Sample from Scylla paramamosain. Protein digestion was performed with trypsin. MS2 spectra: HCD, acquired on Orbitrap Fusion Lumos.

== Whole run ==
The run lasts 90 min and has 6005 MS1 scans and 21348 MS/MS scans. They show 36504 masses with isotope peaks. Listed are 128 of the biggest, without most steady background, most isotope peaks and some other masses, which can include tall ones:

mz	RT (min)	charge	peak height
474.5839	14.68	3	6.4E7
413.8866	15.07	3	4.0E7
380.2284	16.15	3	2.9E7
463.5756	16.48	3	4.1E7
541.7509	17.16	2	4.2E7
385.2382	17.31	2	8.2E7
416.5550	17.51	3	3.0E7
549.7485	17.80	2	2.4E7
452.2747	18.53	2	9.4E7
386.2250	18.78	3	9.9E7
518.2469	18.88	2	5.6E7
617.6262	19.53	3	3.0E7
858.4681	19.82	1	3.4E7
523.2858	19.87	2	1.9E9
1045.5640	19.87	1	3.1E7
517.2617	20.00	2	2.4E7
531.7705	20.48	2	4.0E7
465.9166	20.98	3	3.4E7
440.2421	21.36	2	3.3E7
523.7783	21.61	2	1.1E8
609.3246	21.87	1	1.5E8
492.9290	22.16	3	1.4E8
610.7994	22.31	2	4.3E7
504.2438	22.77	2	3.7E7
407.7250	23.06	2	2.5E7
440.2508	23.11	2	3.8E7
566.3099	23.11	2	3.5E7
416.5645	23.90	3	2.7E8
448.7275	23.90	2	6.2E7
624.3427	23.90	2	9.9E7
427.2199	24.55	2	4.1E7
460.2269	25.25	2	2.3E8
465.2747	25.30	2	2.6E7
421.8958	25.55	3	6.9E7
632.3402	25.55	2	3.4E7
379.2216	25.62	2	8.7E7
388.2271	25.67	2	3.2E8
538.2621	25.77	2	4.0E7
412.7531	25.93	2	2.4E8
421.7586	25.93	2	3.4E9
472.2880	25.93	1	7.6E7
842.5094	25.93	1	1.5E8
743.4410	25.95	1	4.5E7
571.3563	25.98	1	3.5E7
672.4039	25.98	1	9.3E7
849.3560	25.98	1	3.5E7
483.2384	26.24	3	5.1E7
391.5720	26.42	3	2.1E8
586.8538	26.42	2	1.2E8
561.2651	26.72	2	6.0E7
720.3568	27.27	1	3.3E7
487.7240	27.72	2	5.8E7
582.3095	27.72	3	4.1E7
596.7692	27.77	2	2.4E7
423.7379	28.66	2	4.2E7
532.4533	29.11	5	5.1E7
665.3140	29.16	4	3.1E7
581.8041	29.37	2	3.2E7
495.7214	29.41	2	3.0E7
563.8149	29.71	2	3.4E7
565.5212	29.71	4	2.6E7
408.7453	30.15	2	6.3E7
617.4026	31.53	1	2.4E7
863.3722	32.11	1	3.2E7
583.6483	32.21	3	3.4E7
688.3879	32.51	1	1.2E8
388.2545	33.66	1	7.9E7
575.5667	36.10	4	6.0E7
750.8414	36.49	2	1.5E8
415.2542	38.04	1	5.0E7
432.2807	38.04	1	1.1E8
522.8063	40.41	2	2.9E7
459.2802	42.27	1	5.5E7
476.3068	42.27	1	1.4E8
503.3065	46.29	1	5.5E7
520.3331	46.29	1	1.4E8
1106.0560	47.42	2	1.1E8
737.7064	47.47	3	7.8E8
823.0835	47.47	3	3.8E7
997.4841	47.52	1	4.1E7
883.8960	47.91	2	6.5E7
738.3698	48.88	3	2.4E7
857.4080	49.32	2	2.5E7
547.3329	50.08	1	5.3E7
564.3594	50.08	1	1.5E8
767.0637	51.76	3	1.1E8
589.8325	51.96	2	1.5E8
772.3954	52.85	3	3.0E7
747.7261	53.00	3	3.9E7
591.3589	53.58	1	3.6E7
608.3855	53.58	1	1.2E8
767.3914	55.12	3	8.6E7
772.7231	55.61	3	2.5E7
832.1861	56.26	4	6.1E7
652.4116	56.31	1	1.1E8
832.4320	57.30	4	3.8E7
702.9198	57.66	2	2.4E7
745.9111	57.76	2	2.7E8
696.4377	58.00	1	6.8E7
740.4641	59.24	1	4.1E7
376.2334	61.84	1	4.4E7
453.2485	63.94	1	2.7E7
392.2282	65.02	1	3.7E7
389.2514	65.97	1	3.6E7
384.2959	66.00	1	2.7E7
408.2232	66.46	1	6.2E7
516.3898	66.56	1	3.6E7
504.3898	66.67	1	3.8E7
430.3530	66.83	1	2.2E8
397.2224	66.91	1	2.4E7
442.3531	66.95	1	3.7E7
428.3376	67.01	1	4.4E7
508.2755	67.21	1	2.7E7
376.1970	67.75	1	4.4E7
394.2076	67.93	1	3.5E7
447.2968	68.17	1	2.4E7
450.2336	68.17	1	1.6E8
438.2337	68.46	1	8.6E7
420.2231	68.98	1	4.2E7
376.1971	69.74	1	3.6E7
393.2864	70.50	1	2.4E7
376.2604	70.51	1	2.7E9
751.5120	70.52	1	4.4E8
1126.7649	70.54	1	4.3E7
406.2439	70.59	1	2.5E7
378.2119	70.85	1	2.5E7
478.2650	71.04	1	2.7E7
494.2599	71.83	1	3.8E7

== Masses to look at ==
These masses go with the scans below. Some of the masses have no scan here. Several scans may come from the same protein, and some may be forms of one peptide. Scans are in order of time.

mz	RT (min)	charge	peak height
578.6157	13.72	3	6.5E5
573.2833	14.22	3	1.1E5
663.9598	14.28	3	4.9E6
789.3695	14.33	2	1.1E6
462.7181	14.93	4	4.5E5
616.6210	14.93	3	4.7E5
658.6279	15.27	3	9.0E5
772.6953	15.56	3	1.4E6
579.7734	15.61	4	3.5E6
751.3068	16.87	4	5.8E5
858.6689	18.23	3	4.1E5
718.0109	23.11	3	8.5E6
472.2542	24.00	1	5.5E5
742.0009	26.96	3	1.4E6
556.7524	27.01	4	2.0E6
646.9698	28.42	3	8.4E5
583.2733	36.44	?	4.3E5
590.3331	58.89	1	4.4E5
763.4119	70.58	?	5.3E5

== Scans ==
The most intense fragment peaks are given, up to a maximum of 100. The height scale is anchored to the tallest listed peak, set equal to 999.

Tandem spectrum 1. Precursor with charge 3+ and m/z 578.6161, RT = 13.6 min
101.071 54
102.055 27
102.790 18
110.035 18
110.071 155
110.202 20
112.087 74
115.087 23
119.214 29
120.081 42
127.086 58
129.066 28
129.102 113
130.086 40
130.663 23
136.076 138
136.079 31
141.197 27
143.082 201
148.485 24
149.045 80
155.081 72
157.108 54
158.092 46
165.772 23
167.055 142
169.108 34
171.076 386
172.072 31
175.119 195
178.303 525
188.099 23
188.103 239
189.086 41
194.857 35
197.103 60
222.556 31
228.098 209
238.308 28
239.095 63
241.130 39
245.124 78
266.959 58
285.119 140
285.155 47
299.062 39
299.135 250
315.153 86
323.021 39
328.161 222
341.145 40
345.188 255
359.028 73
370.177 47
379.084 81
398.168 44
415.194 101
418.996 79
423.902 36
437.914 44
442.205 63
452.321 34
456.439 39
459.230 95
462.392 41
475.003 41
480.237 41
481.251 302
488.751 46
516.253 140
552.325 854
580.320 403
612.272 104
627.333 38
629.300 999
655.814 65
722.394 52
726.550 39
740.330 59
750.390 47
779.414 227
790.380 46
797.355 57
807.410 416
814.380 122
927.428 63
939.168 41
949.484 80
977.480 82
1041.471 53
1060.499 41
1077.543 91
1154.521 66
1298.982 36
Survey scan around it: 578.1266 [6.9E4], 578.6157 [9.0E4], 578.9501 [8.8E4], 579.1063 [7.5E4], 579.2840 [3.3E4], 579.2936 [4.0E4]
Fragment annotation: {"y6": 629.300, "a6": 552.325, "b9": 807.410, "b6": 580.320, "int(P[+15.9949]G)": 171.076, "b5": 481.251, "y3": 345.188, "int(P[+15.9949]GQ)": 299.135, "a9": 779.414, "y3-NH3": 328.161, "int(NP[+15.9949])": 228.098, "int(P[+15.9949]G-CO)": 143.082, "y1": 175.119, "y5": 516.253, "int(P[+15.9949]GN)": 285.119, "y8": 814.380, "y6-NH3": 612.272, "y4": 459.230, "y6 2+": 315.153, "b11": 977.480, "a11": 949.484, "imm. R-NH3": 112.087, "int(GP)": 155.081, "y12": 1154.521, "y14 2+": 655.814, "y4-NH3": 442.205, "y9": 927.428, "b2-NH3": 197.103, "y7-NH3": 740.330, "int(GP-CO)": 127.086, "y8-NH3": 797.355, "imm. Q": 101.071, "y1-H2O": 157.108, "y11": 1041.471, "a8": 722.394, "b8": 750.390, "b9-NH3": 790.380, "y1-NH3": 158.092, "int(P[+15.9949]GNP[+15.9949])": 398.168, "b11-H2O 2+": 480.237, "int(P[+15.9949]GGP[+15.9949])": 341.145, "b5 2+": 241.130, "int(GN)": 172.072}
Peptide: RGPP[+15.9949]GVP[+15.9949]GGP[+15.9949]GQP[+15.9949]GNP[+15.9949]GR
Conf.: moderate
Other contenders: none in contention
From: Collagen IV NC1 domain-containing protein (O3P69_006573, A0AAW0U358), if the peptide is right

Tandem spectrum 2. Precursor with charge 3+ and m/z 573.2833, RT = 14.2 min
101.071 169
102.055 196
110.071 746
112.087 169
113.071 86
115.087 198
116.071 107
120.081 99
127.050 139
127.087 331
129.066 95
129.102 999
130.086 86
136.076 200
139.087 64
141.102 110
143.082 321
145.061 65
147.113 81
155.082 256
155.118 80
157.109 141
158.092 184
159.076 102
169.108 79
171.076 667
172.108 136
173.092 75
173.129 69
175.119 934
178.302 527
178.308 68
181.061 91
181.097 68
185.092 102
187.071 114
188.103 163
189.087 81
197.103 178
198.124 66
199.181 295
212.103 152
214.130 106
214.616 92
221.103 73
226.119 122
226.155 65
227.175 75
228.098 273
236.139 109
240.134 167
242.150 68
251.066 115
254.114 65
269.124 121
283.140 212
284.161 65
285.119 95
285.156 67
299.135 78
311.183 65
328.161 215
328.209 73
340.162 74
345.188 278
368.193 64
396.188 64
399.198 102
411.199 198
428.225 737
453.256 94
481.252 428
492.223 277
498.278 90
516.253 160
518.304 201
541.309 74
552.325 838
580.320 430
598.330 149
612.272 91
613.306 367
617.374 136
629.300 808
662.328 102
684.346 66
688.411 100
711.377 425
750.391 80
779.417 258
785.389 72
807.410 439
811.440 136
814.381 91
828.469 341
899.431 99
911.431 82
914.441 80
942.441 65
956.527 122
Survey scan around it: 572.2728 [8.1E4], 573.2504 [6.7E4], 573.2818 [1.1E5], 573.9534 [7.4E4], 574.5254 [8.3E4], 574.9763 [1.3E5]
Fragment annotation: {"y1": 175.119, "a6": 552.325, "y6": 629.300, "b9": 807.410, "b6": 580.320, "b5": 481.252, "y3": 345.188, "int(P[+15.9949]GG)": 228.098, "a9": 779.417, "y3-NH3": 328.161, "int(PGQ)": 283.140, "y1-NH3": 158.092, "b2-NH3": 197.103, "imm. R-NH3": 112.087, "imm. Q": 101.071, "y5": 516.253, "int(GGP)": 212.103, "y1-H2O": 157.109, "int(GGPG)": 269.124, "b2": 214.130, "int(P[+15.9949]GN)": 285.119, "a5": 453.256, "y6-NH3": 612.272, "y8": 814.381, "y9": 911.431, "b8": 750.391, "int(GQP[+15.9949])": 299.135, "int(GPGQ)": 340.162, "b3": 311.183, "int(PGQP[+15.9949])": 396.188}
Peptide: RGPP[+15.9949]GVP[+15.9949]GGPGQP[+15.9949]GNP[+15.9949]GR
Conf.: moderate
Other contenders: none in contention
From: Collagen IV NC1 domain-containing protein (O3P69_006573, A0AAW0U358), if the peptide is right

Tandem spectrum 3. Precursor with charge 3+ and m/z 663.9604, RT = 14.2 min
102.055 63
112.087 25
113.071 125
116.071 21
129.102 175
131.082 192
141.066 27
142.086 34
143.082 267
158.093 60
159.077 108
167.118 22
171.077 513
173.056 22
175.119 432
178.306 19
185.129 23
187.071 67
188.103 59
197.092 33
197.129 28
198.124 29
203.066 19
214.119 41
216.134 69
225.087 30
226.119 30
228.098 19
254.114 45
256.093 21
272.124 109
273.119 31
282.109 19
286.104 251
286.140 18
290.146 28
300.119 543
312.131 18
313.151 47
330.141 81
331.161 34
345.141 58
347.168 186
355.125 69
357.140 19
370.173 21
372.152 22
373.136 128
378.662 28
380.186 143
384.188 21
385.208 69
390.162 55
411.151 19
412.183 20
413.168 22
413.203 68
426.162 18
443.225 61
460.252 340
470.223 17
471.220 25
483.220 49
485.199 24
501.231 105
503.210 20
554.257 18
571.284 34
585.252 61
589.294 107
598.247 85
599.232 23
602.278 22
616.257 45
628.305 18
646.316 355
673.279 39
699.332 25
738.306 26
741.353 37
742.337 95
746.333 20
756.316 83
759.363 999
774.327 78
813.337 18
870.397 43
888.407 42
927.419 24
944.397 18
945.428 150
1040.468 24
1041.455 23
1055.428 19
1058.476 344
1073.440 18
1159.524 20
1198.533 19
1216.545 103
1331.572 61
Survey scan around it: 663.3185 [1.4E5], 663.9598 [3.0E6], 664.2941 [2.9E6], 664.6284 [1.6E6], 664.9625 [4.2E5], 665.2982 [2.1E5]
Fragment annotation: {"y7": 759.363, "int(P[+15.9949]GE)": 300.119, "int(P[+15.9949]G)": 171.077, "y1": 175.119, "y6": 646.316, "y10": 1058.476, "y4": 460.252, "int(P[+15.9949]G-CO)": 143.082, "int(P[+15.9949]GD)": 286.104, "a2": 131.082, "y3": 347.168, "y9": 945.428, "y7 2+": 380.186, "int(P[+15.9949]GDS)": 373.136, "b3": 272.124, "b2": 159.077, "y5": 589.294, "int(P[+15.9949]GDSK)": 501.231, "y12": 1216.545, "y7-NH3": 742.337, "b8-H2O": 756.316, "y3-NH3": 330.141, "b8": 774.327, "int(SK)": 216.134, "int(P[+15.9949]GEI)": 413.203, "int(GE)": 187.071, "imm. E": 102.055, "int(P[+15.9949]GEIGD)": 585.252, "y13": 1331.572, "y4-NH3": 443.225, "y1-NH3": 158.093, "int(DSK-H2O)": 313.151, "b3-H2O": 254.114, "b13 2+": 616.257, "y8-H2O": 870.397, "y8": 888.407, "y7-H2O": 741.353, "int(DSK)": 331.161, "y5-H2O": 571.284, "y2-NH3": 273.119, "int(SK-H2O)": 198.124, "b8-H2O 2+": 378.662, "y2": 290.146, "b2-H2O": 141.066, "imm. R-NH3": 112.087, "y10-H2O": 1040.468, "y9-H2O": 927.419, "y10-NH3": 1041.455, "int(P[+15.9949]GEP[+15.9949]GE)": 599.232, "int(P[+15.9949]GEP[+15.9949])": 413.168, "int(GD)": 173.056, "a8": 746.333, "y11": 1159.524, "int(DS)": 203.066, "int(P[+15.9949]GE-H2O)": 282.109, "y12-H2O": 1198.533, "int(GEP[+15.9949]G)": 357.140, "b9-H2O": 813.337, "b5-H2O": 426.162, "y6-H2O": 628.305, "int(IGD)": 286.140, "int(P[+15.9949]GEIG)": 470.223}
Peptide: GTP[+15.9949]GDSKDGTP[+15.9949]GEP[+15.9949]GEIGDR
Conf.: moderate
Other contenders: none in contention
From: Collagen IV NC1 domain-containing protein (O3P69_006573, A0AAW0U358), if the peptide is right

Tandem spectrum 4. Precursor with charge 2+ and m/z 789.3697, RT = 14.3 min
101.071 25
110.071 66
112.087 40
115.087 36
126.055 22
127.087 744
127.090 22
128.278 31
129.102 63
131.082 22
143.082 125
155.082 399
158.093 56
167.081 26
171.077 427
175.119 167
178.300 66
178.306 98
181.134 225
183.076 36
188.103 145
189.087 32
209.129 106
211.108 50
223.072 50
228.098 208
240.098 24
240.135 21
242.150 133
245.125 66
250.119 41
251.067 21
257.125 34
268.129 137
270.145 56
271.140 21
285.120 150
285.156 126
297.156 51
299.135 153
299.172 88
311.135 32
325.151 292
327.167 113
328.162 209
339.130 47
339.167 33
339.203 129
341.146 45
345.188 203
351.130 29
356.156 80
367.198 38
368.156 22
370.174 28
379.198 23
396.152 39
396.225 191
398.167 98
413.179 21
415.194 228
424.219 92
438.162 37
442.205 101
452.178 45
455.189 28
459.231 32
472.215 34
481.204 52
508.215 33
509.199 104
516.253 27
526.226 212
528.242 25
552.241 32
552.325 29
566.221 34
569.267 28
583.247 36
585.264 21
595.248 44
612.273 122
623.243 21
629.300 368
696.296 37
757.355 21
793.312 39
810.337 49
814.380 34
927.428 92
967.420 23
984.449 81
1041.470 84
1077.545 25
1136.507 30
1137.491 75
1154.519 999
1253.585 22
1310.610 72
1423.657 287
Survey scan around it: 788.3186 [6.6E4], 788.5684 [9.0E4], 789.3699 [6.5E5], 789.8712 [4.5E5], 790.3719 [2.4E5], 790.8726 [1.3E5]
Fragment annotation: {"y12": 1154.519, "a2": 127.087, "int(P[+15.9949]G)": 171.077, "b2": 155.082, "y6": 629.300, "b4": 325.151, "y15": 1423.657, "int(P[+15.9949]GGP[+15.9949]GQ)": 526.226, "y3-NH3": 328.162, "int(NP[+15.9949])": 228.098, "y3": 345.188, "a5": 396.225, "y1": 175.119, "int(P[+15.9949]GQ)": 299.135, "int(P[+15.9949]GN)": 285.120, "b3": 268.129, "int(P[+15.9949]G-CO)": 143.082, "y6-NH3": 612.273, "int(GVP[+15.9949]G)": 327.167, "y4-NH3": 442.205, "int(P[+15.9949]GNP[+15.9949])": 398.167, "y9": 927.428, "b5": 424.219, "y11": 1041.470, "y10": 984.449, "int(GP[+15.9949]GQ)": 356.156, "y12-NH3": 1137.491, "y14": 1310.610, "y1-NH3": 158.093, "int(P[+15.9949]GV)": 270.145, "a4": 297.156, "int(PP[+15.9949])": 211.108, "int(P[+15.9949]GGP[+15.9949])": 341.146, "b3-H2O": 250.119, "imm. R-NH3": 112.087, "int(PP[+15.9949]GV)": 367.198, "int(P[+15.9949]GQP[+15.9949]GN)": 583.247, "y8": 814.380, "y4": 459.231, "int(P[+15.9949]GNP[+15.9949]G)": 455.189, "y5": 516.253, "imm. Q": 101.071, "y10-NH3": 967.420, "y13": 1253.585, "int(QP[+15.9949]GN)": 413.179, "a3": 240.135, "y7": 757.355}
Peptide: GPP[+15.9949]GVP[+15.9949]GGP[+15.9949]GQP[+15.9949]GNP[+15.9949]GR
Conf.: moderate
Other contenders: none in contention
From: Collagen IV NC1 domain-containing protein (O3P69_006573, A0AAW0U358), if the peptide is right

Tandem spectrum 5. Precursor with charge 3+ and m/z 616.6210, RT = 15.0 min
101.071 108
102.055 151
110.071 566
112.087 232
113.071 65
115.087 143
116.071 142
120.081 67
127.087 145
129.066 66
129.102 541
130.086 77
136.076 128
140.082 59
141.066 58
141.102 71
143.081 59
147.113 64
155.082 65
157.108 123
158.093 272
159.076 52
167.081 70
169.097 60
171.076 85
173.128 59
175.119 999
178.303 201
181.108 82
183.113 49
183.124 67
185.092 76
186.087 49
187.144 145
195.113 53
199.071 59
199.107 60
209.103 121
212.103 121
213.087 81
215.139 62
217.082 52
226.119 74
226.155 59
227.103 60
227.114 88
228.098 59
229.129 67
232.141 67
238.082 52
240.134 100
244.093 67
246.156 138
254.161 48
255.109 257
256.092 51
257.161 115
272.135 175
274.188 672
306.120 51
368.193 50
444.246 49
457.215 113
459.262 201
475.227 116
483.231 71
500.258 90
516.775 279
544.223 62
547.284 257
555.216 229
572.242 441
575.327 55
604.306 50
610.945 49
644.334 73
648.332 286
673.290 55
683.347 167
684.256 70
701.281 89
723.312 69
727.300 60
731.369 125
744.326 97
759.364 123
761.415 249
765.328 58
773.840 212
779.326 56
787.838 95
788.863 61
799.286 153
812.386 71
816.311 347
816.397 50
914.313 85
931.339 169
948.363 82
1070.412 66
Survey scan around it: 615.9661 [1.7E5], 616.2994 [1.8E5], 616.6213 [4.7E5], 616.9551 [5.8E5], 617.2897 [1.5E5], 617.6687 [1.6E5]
Fragment annotation: {"y1": 175.119, "y2": 274.188, "b5": 572.242, "b7": 816.311, "y6": 648.332, "y9 2+": 516.775, "y1-NH3": 158.093, "b2-NH3": 255.109, "y5": 547.284, "y7": 761.415, "imm. R-NH3": 112.087, "b5-NH3": 555.216, "y8 2+": 459.262, "b2": 272.135, "b8": 931.339, "b7-NH3": 799.286, "imm. E": 102.055, "int(LT-CO)": 187.144, "y1-H2O": 157.108, "y2-NH3": 257.161, "b4": 457.215, "imm. Q": 101.071, "b14 2+": 787.838, "b6": 701.281, "b8-NH3": 914.313, "b6-NH3": 684.256, "b13 2+": 723.312, "int(QD)": 244.093, "b9-NH3": 1070.412, "b9 2+": 544.223, "int(LT)": 215.139, "y14 2+": 788.863, "int(SE-H2O)": 199.071, "int(TG-H2O)": 141.066, "b14-NH3 2+": 779.326, "a6": 673.290, "int(SE)": 217.082, "int(TG)": 159.076, "int(GQ)": 186.087, "parent-NH3 3+": 610.945}
Peptide: RDGQDEDDRLTGSEVR
Conf.: very high
Other contenders: none in contention
From: Collagen IV NC1 domain-containing protein (O3P69_006573, A0AAW0U358)

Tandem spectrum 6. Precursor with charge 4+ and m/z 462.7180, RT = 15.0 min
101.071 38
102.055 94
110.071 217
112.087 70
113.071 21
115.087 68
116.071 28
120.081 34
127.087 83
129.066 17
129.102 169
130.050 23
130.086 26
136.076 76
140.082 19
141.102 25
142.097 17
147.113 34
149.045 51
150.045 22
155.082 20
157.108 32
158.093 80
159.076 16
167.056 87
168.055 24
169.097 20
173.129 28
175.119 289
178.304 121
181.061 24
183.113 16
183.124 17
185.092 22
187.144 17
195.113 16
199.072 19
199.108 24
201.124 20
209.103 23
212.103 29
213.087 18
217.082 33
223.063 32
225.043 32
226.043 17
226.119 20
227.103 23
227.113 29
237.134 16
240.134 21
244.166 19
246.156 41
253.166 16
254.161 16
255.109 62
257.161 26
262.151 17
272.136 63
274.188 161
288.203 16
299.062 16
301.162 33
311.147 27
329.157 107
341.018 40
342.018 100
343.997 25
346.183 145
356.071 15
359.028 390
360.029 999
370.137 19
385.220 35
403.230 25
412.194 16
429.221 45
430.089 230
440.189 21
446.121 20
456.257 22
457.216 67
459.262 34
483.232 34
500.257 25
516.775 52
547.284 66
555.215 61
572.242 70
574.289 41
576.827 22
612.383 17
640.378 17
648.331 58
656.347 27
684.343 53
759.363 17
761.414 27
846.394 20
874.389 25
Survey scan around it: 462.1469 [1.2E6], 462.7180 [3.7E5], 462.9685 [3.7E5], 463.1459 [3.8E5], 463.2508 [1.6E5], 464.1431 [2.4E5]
Same neutral mass as scan 5, in a different charge state and at about the same time. The peaks in common include scan 5's b5, y1, y2, y5, y6, y7, y8 2+ and y9 2+.
Fragment annotation: {"y1": 175.119, "y2": 274.188, "b3": 329.157, "imm. E": 102.055, "y1-NH3": 158.093, "b5": 572.242, "imm. R-NH3": 112.087, "b4": 457.216, "y5": 547.284, "b2": 272.136, "b2-NH3": 255.109, "b5-NH3": 555.215, "y6": 648.331, "y9 2+": 516.775, "a4": 429.221, "y10 2+": 574.289, "imm. Q": 101.071, "y3-H2O": 385.220, "y8 2+": 459.262, "a3": 301.162, "y1-H2O": 157.108, "y7": 761.414, "b3-H2O": 311.147, "y2-NH3": 257.161, "y3": 403.230, "b4-NH3": 440.189}
Peptide: RDGQDEDDRLTGSEVR
Conf.: very high
Other contenders: none in contention
From: Collagen IV NC1 domain-containing protein (O3P69_006573, A0AAW0U358)

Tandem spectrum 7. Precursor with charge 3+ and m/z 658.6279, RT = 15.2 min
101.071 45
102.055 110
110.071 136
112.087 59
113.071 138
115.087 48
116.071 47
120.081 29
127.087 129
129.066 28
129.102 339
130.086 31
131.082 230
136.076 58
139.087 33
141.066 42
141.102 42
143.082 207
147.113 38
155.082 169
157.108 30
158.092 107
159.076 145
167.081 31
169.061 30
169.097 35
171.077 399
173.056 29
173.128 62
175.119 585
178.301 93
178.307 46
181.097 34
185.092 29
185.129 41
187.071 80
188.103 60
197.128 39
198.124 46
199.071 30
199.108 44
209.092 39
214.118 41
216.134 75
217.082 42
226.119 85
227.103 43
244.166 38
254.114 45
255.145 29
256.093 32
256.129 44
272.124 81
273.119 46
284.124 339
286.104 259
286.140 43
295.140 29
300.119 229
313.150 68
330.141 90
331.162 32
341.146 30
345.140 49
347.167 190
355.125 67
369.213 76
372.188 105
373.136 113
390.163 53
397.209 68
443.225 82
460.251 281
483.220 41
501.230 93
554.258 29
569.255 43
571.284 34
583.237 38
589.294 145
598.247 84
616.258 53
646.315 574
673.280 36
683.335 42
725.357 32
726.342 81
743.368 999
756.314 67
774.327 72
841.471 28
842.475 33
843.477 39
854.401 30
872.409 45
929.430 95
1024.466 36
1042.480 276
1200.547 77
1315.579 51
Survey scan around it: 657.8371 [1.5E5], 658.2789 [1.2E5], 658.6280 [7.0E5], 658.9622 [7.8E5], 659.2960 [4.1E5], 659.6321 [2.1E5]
Fragment annotation: {"y7": 743.368, "y1": 175.119, "y6": 646.315, "int(P[+15.9949]G)": 171.077, "int(GEP)": 284.124, "y4": 460.251, "y10": 1042.480, "int(P[+15.9949]GD)": 286.104, "a2": 131.082, "int(P[+15.9949]GE)": 300.119, "int(P[+15.9949]G-CO)": 143.082, "y3": 347.167, "int(PG)": 155.082, "b2": 159.076, "y5": 589.294, "int(PG-CO)": 127.087, "int(P[+15.9949]GDS)": 373.136, "imm. E": 102.055, "y1-NH3": 158.092, "y7 2+": 372.188, "y9": 929.430, "int(P[+15.9949]GDSK)": 501.230, "y3-NH3": 330.141, "y4-NH3": 443.225, "b3": 272.124, "y7-NH3": 726.342, "int(GE)": 187.071, "y12": 1200.547, "int(SK)": 216.134, "b8": 774.327, "int(DSK-H2O)": 313.150, "int(PGEI)": 397.209, "b8-H2O": 756.314, "imm. R-NH3": 112.087, "b13 2+": 616.258, "y13": 1315.579, "y2-NH3": 273.119, "int(SK-H2O)": 198.124, "b3-H2O": 254.114, "y8": 872.409, "int(EP-CO)": 199.108, "int(EP)": 227.103, "int(PGEIGD)": 569.255, "int(IGD)": 286.140, "b2-H2O": 141.066, "int(EP-H2O)": 209.092, "int(P[+15.9949]GEPGE)": 583.237, "y10-H2O": 1024.466, "y5-H2O": 571.284, "int(DSK)": 331.162, "y7-H2O": 725.357, "y1-H2O": 157.108, "int(GEPG)": 341.146, "int(GE-H2O)": 169.061, "y8-H2O": 854.401, "int(GD)": 173.056}
Peptide: GTP[+15.9949]GDSKDGTP[+15.9949]GEPGEIGDR
Conf.: very low
Other contenders: none in contention
From: Collagen IV NC1 domain-containing protein (O3P69_006573, A0AAW0U358), if the peptide is right

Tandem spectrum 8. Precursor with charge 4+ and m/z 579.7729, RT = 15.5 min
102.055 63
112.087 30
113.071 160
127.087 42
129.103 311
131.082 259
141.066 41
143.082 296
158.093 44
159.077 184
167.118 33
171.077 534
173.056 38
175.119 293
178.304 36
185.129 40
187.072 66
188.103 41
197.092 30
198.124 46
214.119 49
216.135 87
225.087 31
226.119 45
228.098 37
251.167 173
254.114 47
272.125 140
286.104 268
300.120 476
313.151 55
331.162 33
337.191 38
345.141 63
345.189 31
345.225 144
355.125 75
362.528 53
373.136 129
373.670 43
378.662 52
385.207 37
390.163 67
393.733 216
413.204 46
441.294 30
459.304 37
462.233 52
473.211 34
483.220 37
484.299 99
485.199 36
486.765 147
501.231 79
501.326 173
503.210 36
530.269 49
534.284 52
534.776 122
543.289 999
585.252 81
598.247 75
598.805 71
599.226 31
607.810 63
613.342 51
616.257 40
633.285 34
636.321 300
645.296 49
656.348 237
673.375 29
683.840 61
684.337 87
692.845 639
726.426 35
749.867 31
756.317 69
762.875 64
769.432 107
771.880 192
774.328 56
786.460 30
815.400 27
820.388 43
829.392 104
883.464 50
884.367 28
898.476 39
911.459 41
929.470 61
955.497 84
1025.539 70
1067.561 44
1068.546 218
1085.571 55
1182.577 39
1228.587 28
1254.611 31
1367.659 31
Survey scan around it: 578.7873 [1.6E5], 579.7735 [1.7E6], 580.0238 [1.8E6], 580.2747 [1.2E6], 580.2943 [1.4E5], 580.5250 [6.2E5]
Fragment annotation: {"y10 2+": 543.289, "y13 2+": 692.845, "int(P[+15.9949]G)": 171.077, "int(P[+15.9949]GE)": 300.120, "y12 2+": 636.321, "int(P[+15.9949]G-CO)": 143.082, "y1": 175.119, "int(P[+15.9949]GD)": 286.104, "a2": 131.082, "y6-NH3": 656.348, "y10-NH3": 1068.546, "y7 2+": 393.733, "y15 2+": 771.880, "b2": 159.077, "y4 2+": 251.167, "y4": 501.326, "y9 2+": 486.765, "y3": 345.225, "b3": 272.125, "int(P[+15.9949]GDS)": 373.136, "y10-NH3 2+": 534.776, "y7-NH3": 769.432, "y16 2+": 829.392, "y4-NH3": 484.299, "y13-NH3 2+": 684.337, "int(SK)": 216.135, "y9-NH3": 955.497, "int(P[+15.9949]GEIGD)": 585.252, "int(P[+15.9949]GDSK)": 501.231, "y11-H2O 2+": 598.805, "b8-H2O": 756.317, "int(GE)": 187.072, "y15-H2O 2+": 762.875, "y11 2+": 607.810, "imm. E": 102.055, "y13-H2O 2+": 683.840, "b8": 774.328, "y10": 1085.571, "int(DSK-H2O)": 313.151, "y10 3+": 362.528, "y13 3+": 462.233, "b8-H2O 2+": 378.662, "y10-H2O 2+": 534.284, "b3-H2O": 254.114, "int(P[+15.9949]GEI)": 413.204, "int(SK-H2O)": 198.124, "y10-H2O": 1067.561, "y1-NH3": 158.093, "y16-H2O 2+": 820.388, "b2-H2O": 141.066, "b13 2+": 616.257, "y8-NH3": 898.476, "int(GD)": 173.056, "y6 2+": 337.191, "int(DSK)": 331.162, "y12-NH3": 1254.611, "y13-NH3": 1367.659, "imm. R-NH3": 112.087, "y7": 786.460, "y6": 673.375}
Peptide: GTP[+15.9949]GDSKDGTP[+15.9949]GEP[+15.9949]GEIGDRGLR
Conf.: moderate
Other contenders: none in contention
From: Collagen IV NC1 domain-containing protein (O3P69_006573, A0AAW0U358), if the peptide is right

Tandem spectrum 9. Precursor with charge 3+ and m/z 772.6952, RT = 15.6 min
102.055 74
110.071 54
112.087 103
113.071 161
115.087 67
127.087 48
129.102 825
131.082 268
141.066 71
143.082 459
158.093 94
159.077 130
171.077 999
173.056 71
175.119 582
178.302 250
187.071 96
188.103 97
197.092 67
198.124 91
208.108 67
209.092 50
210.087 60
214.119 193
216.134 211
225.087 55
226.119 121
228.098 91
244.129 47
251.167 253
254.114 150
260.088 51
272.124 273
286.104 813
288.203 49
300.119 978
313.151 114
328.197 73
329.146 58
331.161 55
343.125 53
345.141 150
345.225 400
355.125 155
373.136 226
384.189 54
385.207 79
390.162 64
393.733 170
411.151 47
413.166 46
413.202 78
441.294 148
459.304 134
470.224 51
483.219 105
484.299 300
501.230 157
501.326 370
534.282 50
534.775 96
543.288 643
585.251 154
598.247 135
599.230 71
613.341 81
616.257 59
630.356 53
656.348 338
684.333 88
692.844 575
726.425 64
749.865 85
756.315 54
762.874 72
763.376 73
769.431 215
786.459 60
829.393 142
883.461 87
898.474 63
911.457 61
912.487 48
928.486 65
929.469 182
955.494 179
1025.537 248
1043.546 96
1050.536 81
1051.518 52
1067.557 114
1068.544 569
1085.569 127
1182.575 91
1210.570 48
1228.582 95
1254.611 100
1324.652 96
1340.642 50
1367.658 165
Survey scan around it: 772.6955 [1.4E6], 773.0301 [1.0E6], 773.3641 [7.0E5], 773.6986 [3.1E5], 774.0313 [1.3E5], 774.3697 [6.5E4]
Fragment annotation: {"int(P[+15.9949]G)": 171.077, "int(P[+15.9949]GE)": 300.119, "int(P[+15.9949]GD)": 286.104, "y10 2+": 543.288, "y1": 175.119, "y13 2+": 692.844, "y10-NH3": 1068.544, "int(P[+15.9949]G-CO)": 143.082, "y3": 345.225, "y4": 501.326, "y6-NH3": 656.348, "y4-NH3": 484.299, "b3": 272.124, "a2": 131.082, "y4 2+": 251.167, "int(P[+15.9949]GDS)": 373.136, "y7-NH3": 769.431, "int(SK)": 216.134, "y9-NH3": 955.494, "y7 2+": 393.733, "y13-NH3": 1367.658, "int(P[+15.9949]GDSK)": 501.230, "int(P[+15.9949]GEIGD)": 585.251, "b3-H2O": 254.114, "y16 2+": 829.393, "b2": 159.077, "y10": 1085.569, "int(DSK-H2O)": 313.151, "y10-H2O": 1067.557, "imm. R-NH3": 112.087, "y12-NH3": 1254.611, "y10-NH3 2+": 534.775, "int(GE)": 187.071, "y1-NH3": 158.093, "int(SK-H2O)": 198.124, "y13-NH3 2+": 684.333, "int(P[+15.9949]GEI)": 413.202, "imm. E": 102.055, "y15-H2O 2+ isotope": 763.376, "y3-NH3": 328.197, "y15-H2O 2+": 762.874, "int(GD)": 173.056, "int(P[+15.9949]GEP[+15.9949]GE)": 599.230, "b2-H2O": 141.066, "y8-NH3": 898.474, "y7": 786.459, "b13 2+": 616.257, "b4": 329.146, "int(DSK)": 331.161, "b8-H2O": 756.315, "int(P[+15.9949]GEIG)": 470.224, "int(GDS)": 260.088, "y10-H2O 2+": 534.282, "y2": 288.203, "a3": 244.129, "int(P[+15.9949]GEP[+15.9949])": 413.166}
Peptide: GTP[+15.9949]GDSKDGTP[+15.9949]GEP[+15.9949]GEIGDRGLR
Conf.: moderate
Other contenders: none in contention
From: Collagen IV NC1 domain-containing protein (O3P69_006573, A0AAW0U358), if the peptide is right

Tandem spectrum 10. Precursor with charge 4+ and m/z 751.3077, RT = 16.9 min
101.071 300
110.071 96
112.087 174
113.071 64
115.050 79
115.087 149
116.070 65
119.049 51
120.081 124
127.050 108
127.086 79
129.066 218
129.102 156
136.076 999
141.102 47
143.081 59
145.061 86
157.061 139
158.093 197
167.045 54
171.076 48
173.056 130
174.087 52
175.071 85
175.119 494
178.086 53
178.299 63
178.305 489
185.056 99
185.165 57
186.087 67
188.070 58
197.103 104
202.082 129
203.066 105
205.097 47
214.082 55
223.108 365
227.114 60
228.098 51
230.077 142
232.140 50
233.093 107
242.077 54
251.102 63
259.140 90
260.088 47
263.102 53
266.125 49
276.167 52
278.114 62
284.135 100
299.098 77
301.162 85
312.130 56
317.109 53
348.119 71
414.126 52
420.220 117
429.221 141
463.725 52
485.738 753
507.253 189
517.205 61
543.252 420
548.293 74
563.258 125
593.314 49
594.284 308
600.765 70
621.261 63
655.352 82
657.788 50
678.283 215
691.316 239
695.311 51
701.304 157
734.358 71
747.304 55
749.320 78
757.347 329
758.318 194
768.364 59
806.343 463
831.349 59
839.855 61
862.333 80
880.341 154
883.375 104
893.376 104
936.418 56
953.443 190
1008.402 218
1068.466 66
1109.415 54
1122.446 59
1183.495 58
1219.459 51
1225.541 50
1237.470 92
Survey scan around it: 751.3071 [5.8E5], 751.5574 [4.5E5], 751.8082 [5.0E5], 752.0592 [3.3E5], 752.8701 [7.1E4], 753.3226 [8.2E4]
Fragment annotation: {"imm. Y": 136.076, "y9 2+": 485.738, "y1": 175.119, "b8": 806.343, "y10 2+": 543.252, "int(SY-CO)": 223.108, "y7": 757.347, "y6": 594.284, "a2": 101.071, "b7": 691.316, "b10": 1008.402, "b2": 129.066, "a3": 158.093, "y14 2+": 758.318, "y9-NH3": 953.443, "y5": 507.253, "imm. R-NH3": 112.087, "y13 2+": 701.304, "int(ND)": 230.077, "b5": 429.221, "int(SS-H2O)": 157.061, "int(DG)": 173.056, "int(NS)": 202.082, "imm. F": 120.081, "y4": 420.220, "int(GS-H2O)": 127.050, "int(SY-H2O)": 233.093, "int(DS)": 203.066, "y16 2+": 883.375, "b9": 893.376, "int(DS-H2O)": 185.056, "b13": 1237.470, "y2-NH3": 259.140, "int(GS)": 145.061, "int(SS)": 175.071, "int(GSR)": 301.162, "int(GG)": 115.050, "y14-H2O 2+": 749.320, "int(SND-H2O)": 299.098, "y11 2+": 600.765, "b3": 186.087, "y10-NH3": 1068.466, "int(SY)": 251.102, "int(YN)": 278.114, "y15 2+": 839.855, "b12": 1122.446, "y15-NH3 2+": 831.349, "y11-NH3": 1183.495, "int(SDG-H2O)": 242.077, "int(SND)": 317.109, "int(FD)": 263.102, "y2": 276.167, "int(NS-CO)": 174.087, "b13-H2O": 1219.459, "y12 2+": 657.788, "int(SDG)": 260.088}
Peptide: GAGSRFDDSDGGDSYNSNDDGRYSSGSTR
Conf.: very high
Other contenders: none in contention
From: Collagen IV NC1 domain-containing protein (O3P69_006573, A0AAW0U358)

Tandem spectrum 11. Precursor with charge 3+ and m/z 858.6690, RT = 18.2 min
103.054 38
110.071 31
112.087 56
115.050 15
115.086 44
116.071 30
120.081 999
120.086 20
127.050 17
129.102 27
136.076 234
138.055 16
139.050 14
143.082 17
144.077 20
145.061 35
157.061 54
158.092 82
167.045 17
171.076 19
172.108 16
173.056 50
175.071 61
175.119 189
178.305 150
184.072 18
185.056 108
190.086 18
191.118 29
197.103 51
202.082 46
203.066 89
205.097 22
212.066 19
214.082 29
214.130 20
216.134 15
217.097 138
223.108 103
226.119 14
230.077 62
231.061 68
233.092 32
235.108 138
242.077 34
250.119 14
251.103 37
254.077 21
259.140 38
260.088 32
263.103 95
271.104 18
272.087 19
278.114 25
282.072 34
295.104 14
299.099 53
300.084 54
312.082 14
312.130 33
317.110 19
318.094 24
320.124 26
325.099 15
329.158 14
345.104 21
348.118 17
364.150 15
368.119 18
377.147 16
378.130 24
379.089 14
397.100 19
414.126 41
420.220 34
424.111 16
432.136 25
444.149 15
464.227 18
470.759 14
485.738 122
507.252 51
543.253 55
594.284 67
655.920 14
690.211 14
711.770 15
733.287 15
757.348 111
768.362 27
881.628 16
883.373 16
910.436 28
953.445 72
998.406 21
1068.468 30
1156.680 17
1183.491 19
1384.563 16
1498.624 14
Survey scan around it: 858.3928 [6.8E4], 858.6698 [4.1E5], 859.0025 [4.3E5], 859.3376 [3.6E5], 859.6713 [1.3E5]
Against scan 10, this peptide measures about 428.22 Da lighter. Recurring here: that scan's y1, y4, y5, y6, y7, y9 2+, y10 2+ and y16 2+. Moved by the same mass: that scan's b7 to 263.103 (b2 here), b8 to 378.130 (b3 here).
Fragment annotation: {"imm. F": 120.081, "imm. Y": 136.076, "y1": 175.119, "a2": 235.108, "y9 2+": 485.738, "y7": 757.348, "int(DS-H2O)": 185.056, "int(SY-CO)": 223.108, "b2": 263.103, "int(DS)": 203.066, "y1-NH3": 158.092, "y9-NH3": 953.445, "int(DD)": 231.061, "y6": 594.284, "int(ND)": 230.077, "int(SS)": 175.071, "imm. R-NH3": 112.087, "y10 2+": 543.253, "int(DDS-H2O)": 300.084, "int(SS-H2O)": 157.061, "int(SND-H2O)": 299.099, "y5": 507.252, "int(DG)": 173.056, "int(NS)": 202.082, "y2-NH3": 259.140, "int(SY)": 251.103, "int(SG)": 145.061, "int(SDG-H2O)": 242.077, "y4": 420.220, "int(SY-H2O)": 233.092, "int(SDG)": 260.088, "y10-NH3": 1068.468, "int(YN)": 278.114, "int(SNDD)": 432.136, "int(DDS)": 318.094, "b3": 378.130, "int(NDD)": 345.104, "int(GR)": 214.130, "y11-NH3": 1183.491, "int(SND)": 317.110, "int(GRYS)": 464.227, "int(NS-H2O)": 184.072, "int(SG-H2O)": 127.050, "y13-NH3": 1384.563, "y16 2+": 883.373, "int(GG)": 115.050, "y14-NH3": 1498.624, "int(DGR)": 329.158, "int(YN-CO)": 250.119}
Peptide: FDDSDGGDSYNSNDDGRYSSGSTR
Conf.: high
Other contenders: none in contention
From: Collagen IV NC1 domain-containing protein (O3P69_006573, A0AAW0U358)

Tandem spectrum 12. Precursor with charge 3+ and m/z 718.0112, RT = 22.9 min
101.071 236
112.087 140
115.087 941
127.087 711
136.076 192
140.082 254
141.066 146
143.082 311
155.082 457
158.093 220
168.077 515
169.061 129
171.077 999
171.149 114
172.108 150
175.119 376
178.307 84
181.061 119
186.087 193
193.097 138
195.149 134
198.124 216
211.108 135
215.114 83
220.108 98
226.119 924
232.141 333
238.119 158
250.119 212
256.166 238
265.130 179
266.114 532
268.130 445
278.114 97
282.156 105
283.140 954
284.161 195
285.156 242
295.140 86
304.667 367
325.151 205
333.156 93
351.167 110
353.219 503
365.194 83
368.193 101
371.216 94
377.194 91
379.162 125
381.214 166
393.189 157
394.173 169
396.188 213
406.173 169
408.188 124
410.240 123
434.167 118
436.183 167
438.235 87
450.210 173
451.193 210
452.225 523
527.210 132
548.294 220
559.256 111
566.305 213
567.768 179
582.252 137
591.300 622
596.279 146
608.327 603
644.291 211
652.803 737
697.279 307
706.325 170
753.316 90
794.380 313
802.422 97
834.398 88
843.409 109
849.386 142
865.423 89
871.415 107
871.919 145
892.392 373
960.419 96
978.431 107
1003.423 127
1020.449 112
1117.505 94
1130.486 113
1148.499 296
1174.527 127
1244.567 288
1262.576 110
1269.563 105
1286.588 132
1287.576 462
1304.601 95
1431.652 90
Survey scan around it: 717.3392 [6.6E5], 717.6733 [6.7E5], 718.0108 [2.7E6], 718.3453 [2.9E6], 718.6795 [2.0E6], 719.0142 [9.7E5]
Fragment annotation: {"int(P[+15.9949]G)": 171.077, "b3": 283.140, "int(PQ)": 226.119, "y12 2+": 652.803, "int(GP-CO)": 127.087, "y5-NH3": 591.300, "y5": 608.327, "b3-NH3": 266.114, "b2-H2O": 168.077, "y12-NH3": 1287.576, "int(GP)": 155.082, "int(GPP[+15.9949])": 268.130, "y1": 175.119, "y8-NH3": 892.392, "y5 2+": 304.667, "y2": 232.141, "y15 2+": 794.380, "int(P[+15.9949]G-CO)": 143.082, "a1": 101.071, "a2": 158.093, "int(PQ-CO)": 198.124, "int(QGPP[+15.9949])": 396.188, "y12-NH3 2+": 644.291, "b5-NH3": 451.193, "int(GPP[+15.9949]G)": 325.151, "int(P[+15.9949]GL)": 284.161, "b2": 186.087, "imm. Y": 136.076, "b3-H2O": 265.130, "y10 2+": 567.768, "b5-H2O": 450.210, "y6-NH3": 706.325, "b4-NH3": 394.173, "int(PP[+15.9949]GL)": 381.214, "b4-H2O": 393.189, "y11 2+": 596.279, "y17 2+ isotope": 871.919, "imm. R-NH3": 112.087, "int(P[+15.9949]GPQGE)": 582.252, "int(PP[+15.9949])": 211.108, "y12-H2O": 1286.588, "int(PQGED)": 527.210, "b2-NH3": 169.061, "y11-NH3": 1174.527, "y9-NH3": 1020.449, "y10-NH3 2+": 559.256, "y17 2+": 871.415, "y12": 1304.601, "y10-NH3": 1117.505, "y3-NH3": 371.216, "int(GYR)": 377.194, "y2-NH3": 215.114}
Peptide: QGPQGPP[+15.9949]GLP[+15.9949]GPQGEDGYRGR
Conf.: moderate
Other contenders: none in contention
From: Collagen IV NC1 domain-containing protein (O3P69_006573, A0AAW0U358), if the peptide is right

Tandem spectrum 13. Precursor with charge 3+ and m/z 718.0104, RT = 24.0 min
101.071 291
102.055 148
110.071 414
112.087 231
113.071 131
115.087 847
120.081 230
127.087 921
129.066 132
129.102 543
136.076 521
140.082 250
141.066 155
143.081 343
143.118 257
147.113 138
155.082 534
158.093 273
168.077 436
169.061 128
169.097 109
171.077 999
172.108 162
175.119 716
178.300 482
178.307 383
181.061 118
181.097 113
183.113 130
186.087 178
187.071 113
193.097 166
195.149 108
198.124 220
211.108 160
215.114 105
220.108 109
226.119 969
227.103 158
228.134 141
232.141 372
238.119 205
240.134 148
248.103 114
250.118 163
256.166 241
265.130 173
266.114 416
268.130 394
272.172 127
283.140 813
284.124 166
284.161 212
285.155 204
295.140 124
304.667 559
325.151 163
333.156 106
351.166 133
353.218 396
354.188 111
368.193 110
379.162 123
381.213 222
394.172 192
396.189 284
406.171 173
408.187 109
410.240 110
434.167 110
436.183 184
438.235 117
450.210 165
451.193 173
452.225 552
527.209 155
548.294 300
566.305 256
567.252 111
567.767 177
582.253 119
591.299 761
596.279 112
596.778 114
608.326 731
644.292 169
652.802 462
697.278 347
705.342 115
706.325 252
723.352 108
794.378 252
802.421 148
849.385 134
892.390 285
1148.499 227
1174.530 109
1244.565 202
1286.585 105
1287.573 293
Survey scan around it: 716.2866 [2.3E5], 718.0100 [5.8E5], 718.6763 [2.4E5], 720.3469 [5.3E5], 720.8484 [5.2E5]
Fragment annotation: {"b3": 283.140, "y5-NH3": 591.299, "y5": 608.326, "y1": 175.119, "y5 2+": 304.667, "imm. Y": 136.076, "y12 2+": 652.802, "b2-H2O": 168.077, "b3-NH3": 266.114, "int(GPP[+15.9949])": 268.130, "y2": 232.141, "y12-NH3": 1287.573, "a1": 101.071, "y8-NH3": 892.390, "int(QGPP[+15.9949])": 396.189, "a2": 158.093, "y6-NH3": 706.325, "y15 2+": 794.378, "imm. R-NH3": 112.087, "int(PP[+15.9949]GL)": 381.213, "int(P[+15.9949]GL)": 284.161, "b4-NH3": 394.172, "b2": 186.087, "y10 2+": 567.767, "b5-NH3": 451.193, "b3-H2O": 265.130, "y12-NH3 2+": 644.292, "b5-H2O": 450.210, "int(GPP[+15.9949]G)": 325.151, "int(PQGED)": 527.209, "imm. E": 102.055, "b2-NH3": 169.061, "int(P[+15.9949]GPQGE)": 582.253, "y6-H2O": 705.342, "y11 2+ isotope": 596.778, "y11 2+": 596.279, "y11-NH3": 1174.530, "y6": 723.352, "y2-NH3": 215.114, "y12-H2O": 1286.585}
Peptide: QGPQGPP[+15.9949]GLP[+15.9949]GPQGEDGYRGR
Conf.: moderate
Other contenders: none in contention
From: Collagen IV NC1 domain-containing protein (O3P69_006573, A0AAW0U358), if the peptide is right

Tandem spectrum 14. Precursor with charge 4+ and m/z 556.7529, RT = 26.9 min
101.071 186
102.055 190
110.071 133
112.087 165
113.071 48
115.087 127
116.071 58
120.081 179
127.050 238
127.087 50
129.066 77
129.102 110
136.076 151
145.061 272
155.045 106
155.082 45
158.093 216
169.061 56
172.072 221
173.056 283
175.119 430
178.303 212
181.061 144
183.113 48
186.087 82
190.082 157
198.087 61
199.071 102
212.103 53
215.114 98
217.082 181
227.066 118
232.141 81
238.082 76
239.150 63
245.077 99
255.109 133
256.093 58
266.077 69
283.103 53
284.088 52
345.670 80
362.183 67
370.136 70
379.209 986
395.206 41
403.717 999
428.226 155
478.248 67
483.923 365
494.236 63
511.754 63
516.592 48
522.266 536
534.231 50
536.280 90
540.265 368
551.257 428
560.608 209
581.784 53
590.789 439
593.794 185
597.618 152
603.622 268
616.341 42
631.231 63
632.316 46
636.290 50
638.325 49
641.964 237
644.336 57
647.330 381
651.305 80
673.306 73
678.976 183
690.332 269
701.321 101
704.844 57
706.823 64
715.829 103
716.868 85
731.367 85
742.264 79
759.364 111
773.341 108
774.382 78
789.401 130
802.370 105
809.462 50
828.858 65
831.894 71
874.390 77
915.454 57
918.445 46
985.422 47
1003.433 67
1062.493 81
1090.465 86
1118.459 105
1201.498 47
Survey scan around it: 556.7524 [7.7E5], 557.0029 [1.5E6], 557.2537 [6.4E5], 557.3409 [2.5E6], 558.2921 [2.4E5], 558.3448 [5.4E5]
Fragment annotation: {"y7 2+": 403.717, "y3": 379.209, "y14 3+": 522.266, "y11 2+": 590.789, "y1": 175.119, "y5": 551.257, "y12 2+": 647.330, "y10 2+": 540.265, "y13 3+": 483.923, "b2": 173.056, "a2": 145.061, "y6-NH3": 690.332, "y16 3+": 603.622, "y17 3+": 641.964, "y1-NH3": 158.093, "y15 3+": 560.608, "imm. E": 102.055, "imm. Q": 101.071, "int(SE)": 217.082, "imm. F": 120.081, "imm. R-NH3": 112.087, "int(VRGD)": 428.226, "y7-NH3": 789.401, "int(DE-H2O)": 227.066, "b2-H2O": 155.045, "int(SE-H2O)": 199.071, "int(DE)": 245.077, "y2-NH3": 215.114, "y13-NH3 2+": 716.868, "int(GQ)": 186.087, "y10-NH3": 1062.493, "y2": 232.141, "y6-NH3 2+": 345.670, "y14-NH3 2+": 774.382, "y15-NH3 2+": 831.894, "y3-NH3": 362.183, "b15-NH3 2+": 828.858, "y9 2+": 511.754, "y4": 494.236, "b3-H2O": 283.103, "y11-H2O 2+": 581.784, "b3-NH3": 284.088, "y5-NH3": 534.231, "y12-H2O 2+": 638.325, "y8-NH3": 918.445, "y7-NH3 2+": 395.206}
Peptide: DGQDEDDRLTGSEVRGDFGR
Conf.: very high
Other contenders: none in contention
From: Collagen IV NC1 domain-containing protein (O3P69_006573, A0AAW0U358)

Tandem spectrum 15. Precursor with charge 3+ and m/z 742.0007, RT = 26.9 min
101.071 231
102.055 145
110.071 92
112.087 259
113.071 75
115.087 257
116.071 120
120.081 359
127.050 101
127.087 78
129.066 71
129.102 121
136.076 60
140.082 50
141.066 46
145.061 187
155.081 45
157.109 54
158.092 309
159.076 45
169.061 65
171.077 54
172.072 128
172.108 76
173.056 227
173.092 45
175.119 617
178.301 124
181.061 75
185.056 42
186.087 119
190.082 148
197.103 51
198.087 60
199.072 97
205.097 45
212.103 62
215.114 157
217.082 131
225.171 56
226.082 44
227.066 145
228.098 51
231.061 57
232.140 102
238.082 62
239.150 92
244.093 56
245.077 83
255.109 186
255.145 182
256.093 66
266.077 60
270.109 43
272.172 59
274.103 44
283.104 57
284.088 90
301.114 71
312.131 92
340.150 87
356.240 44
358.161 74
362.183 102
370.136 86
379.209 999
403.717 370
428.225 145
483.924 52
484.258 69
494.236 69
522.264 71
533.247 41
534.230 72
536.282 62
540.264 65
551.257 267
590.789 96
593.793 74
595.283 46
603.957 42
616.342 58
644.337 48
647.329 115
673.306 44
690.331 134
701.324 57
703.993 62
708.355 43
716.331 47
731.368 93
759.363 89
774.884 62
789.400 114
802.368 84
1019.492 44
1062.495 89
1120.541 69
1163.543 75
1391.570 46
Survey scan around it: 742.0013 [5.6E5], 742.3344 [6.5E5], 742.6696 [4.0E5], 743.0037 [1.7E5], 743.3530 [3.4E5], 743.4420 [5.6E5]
The same neutral mass as scan 14, in a different charge state and at about the same time. The peaks in common include scan 14's y2, y3, y4, y5, y7 2+, y10 2+, y11 2+ and y12 2+.
Fragment annotation: {"y3": 379.209, "y1": 175.119, "y7 2+": 403.717, "imm. F": 120.081, "y1-NH3": 158.092, "y5": 551.257, "imm. R-NH3": 112.087, "imm. Q": 101.071, "b2": 173.056, "a2": 145.061, "y2-NH3": 215.114, "int(DE-H2O)": 227.066, "int(VRGD)": 428.225, "imm. E": 102.055, "y6-NH3": 690.331, "int(SE)": 217.082, "int(GQ)": 186.087, "y12 2+": 647.329, "y7-NH3": 789.400, "y2": 232.140, "y3-NH3": 362.183, "int(SE-H2O)": 199.072, "y11 2+": 590.789, "b3-NH3": 284.088, "y10-NH3": 1062.495, "int(DE)": 245.077, "y11-NH3": 1163.543, "y5-NH3": 534.230, "b3": 301.114, "y4": 494.236, "int(GSE-H2O)": 256.093, "y10 2+": 540.264, "b3-H2O": 283.104, "int(DD)": 231.061, "int(QD)": 244.093, "y1-H2O": 157.109, "int(TG-H2O)": 141.066, "int(TG)": 159.076, "int(FG)": 205.097, "int(GSE)": 274.103, "y5-H2O": 533.247}
Peptide: DGQDEDDRLTGSEVRGDFGR
Conf.: very high
Other contenders: none in contention
From: Collagen IV NC1 domain-containing protein (O3P69_006573, A0AAW0U358)

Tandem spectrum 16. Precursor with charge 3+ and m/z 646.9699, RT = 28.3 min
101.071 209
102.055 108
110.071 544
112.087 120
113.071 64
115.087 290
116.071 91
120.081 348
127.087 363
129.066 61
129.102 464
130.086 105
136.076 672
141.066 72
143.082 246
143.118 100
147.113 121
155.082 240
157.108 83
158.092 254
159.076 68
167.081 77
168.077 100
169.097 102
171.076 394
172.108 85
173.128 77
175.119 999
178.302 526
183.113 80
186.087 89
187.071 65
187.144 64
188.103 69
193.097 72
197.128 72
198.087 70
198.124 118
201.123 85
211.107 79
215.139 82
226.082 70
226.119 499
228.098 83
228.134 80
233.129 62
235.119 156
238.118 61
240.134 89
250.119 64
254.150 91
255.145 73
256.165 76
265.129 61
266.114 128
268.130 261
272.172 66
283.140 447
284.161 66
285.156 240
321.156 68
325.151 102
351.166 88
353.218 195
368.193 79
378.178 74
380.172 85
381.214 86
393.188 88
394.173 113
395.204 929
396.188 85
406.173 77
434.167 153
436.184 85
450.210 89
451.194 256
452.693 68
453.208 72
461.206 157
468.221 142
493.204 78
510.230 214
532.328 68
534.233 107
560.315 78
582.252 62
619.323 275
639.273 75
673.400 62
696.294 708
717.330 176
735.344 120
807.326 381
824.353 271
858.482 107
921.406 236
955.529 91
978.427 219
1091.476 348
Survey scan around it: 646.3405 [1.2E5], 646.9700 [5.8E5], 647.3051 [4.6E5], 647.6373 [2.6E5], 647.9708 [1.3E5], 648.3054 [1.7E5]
Fragment annotation: {"y1": 175.119, "y3": 395.204, "y6": 696.294, "imm. Y": 136.076, "int(PQ)": 226.119, "b3": 283.140, "int(P[+15.9949]G)": 171.076, "y7-NH3": 807.326, "int(GP-CO)": 127.087, "y10": 1091.476, "y7": 824.353, "int(GPP[+15.9949])": 268.130, "b5-NH3": 451.194, "a2": 158.092, "int(P[+15.9949]G-CO)": 143.082, "int(GP)": 155.082, "y8": 921.406, "y9": 978.427, "y4": 510.230, "a1": 101.071, "b8-H2O": 717.330, "y8 2+": 461.206, "b5": 468.221, "b3-NH3": 266.114, "b8": 735.344, "imm. R-NH3": 112.087, "int(PQ-CO)": 198.124, "b4-NH3": 394.173, "imm. E": 102.055, "int(GPP[+15.9949]G)": 325.151, "b2-H2O": 168.077, "b5-H2O": 450.210, "b2": 186.087, "b4-H2O": 393.188, "int(PP[+15.9949]GL)": 381.214, "int(QGPP[+15.9949])": 396.188, "y1-H2O": 157.108, "int(PP[+15.9949]-CO)": 183.113, "int(PP[+15.9949])": 211.107, "y4-NH3": 493.204, "y5": 639.273, "y3-NH3": 378.178, "a3": 255.145, "int(P[+15.9949]GPQG)": 453.208, "int(GE-CO)": 159.076, "y8-NH3 2+": 452.693, "y2-NH3": 321.156, "int(P[+15.9949]GL)": 284.161, "int(GE)": 187.071, "int(P[+15.9949]GPQGE)": 582.252, "b3-H2O": 265.129}
Peptide: QGPQGPP[+15.9949]GLP[+15.9949]GPQGEDGYR
Conf.: moderate
Other contenders: none in contention
From: Collagen IV NC1 domain-containing protein (O3P69_006573, A0AAW0U358), if the peptide is right

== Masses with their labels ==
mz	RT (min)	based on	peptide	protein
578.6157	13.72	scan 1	RGPP[+15.9949]GVP[+15.9949]GGP[+15.9949]GQP[+15.9949]GNP[+15.9949]GR (uncertain)	Collagen IV NC1 domain-containing protein (A0AAW0U358), if the peptide is right
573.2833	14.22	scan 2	RGPP[+15.9949]GVP[+15.9949]GGPGQP[+15.9949]GNP[+15.9949]GR (uncertain)	Collagen IV NC1 domain-containing protein (A0AAW0U358), if the peptide is right
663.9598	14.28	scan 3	GTP[+15.9949]GDSKDGTP[+15.9949]GEP[+15.9949]GEIGDR (uncertain)	Collagen IV NC1 domain-containing protein (A0AAW0U358), if the peptide is right
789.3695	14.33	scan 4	GPP[+15.9949]GVP[+15.9949]GGP[+15.9949]GQP[+15.9949]GNP[+15.9949]GR (uncertain)	Collagen IV NC1 domain-containing protein (A0AAW0U358), if the peptide is right
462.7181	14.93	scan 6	RDGQDEDDRLTGSEVR	Collagen IV NC1 domain-containing protein (A0AAW0U358)
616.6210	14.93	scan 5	RDGQDEDDRLTGSEVR	Collagen IV NC1 domain-containing protein (A0AAW0U358)
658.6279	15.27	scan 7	GTP[+15.9949]GDSKDGTP[+15.9949]GEPGEIGDR (only a guess)	Collagen IV NC1 domain-containing protein (A0AAW0U358), if the peptide is right
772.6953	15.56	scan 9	GTP[+15.9949]GDSKDGTP[+15.9949]GEP[+15.9949]GEIGDRGLR (uncertain)	Collagen IV NC1 domain-containing protein (A0AAW0U358), if the peptide is right
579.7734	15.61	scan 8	GTP[+15.9949]GDSKDGTP[+15.9949]GEP[+15.9949]GEIGDRGLR (uncertain)	Collagen IV NC1 domain-containing protein (A0AAW0U358), if the peptide is right
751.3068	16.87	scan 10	GAGSRFDDSDGGDSYNSNDDGRYSSGSTR	Collagen IV NC1 domain-containing protein (A0AAW0U358)
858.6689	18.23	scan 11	FDDSDGGDSYNSNDDGRYSSGSTR	Collagen IV NC1 domain-containing protein (A0AAW0U358)
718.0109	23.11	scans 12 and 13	QGPQGPP[+15.9949]GLP[+15.9949]GPQGEDGYRGR (uncertain)	Collagen IV NC1 domain-containing protein (A0AAW0U358), if the peptide is right
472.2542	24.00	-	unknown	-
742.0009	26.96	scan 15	DGQDEDDRLTGSEVRGDFGR	Collagen IV NC1 domain-containing protein (A0AAW0U358)
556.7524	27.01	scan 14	DGQDEDDRLTGSEVRGDFGR	Collagen IV NC1 domain-containing protein (A0AAW0U358)
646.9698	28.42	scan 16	QGPQGPP[+15.9949]GLP[+15.9949]GPQGEDGYR (uncertain)	Collagen IV NC1 domain-containing protein (A0AAW0U358), if the peptide is right
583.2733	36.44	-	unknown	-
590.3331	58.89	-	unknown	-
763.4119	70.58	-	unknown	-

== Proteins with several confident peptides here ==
- Scans 5, 6, 10, 11, 14 and 15: 4 peptides of Collagen IV NC1 domain-containing protein (O3P69_006573, A0AAW0U358). These scans cover residues 140-168 and 189-209 of its 2203 residues. Scans 1, 2, 3, 4, 7, 8, 9, 12, 13 and 16 may belong here too.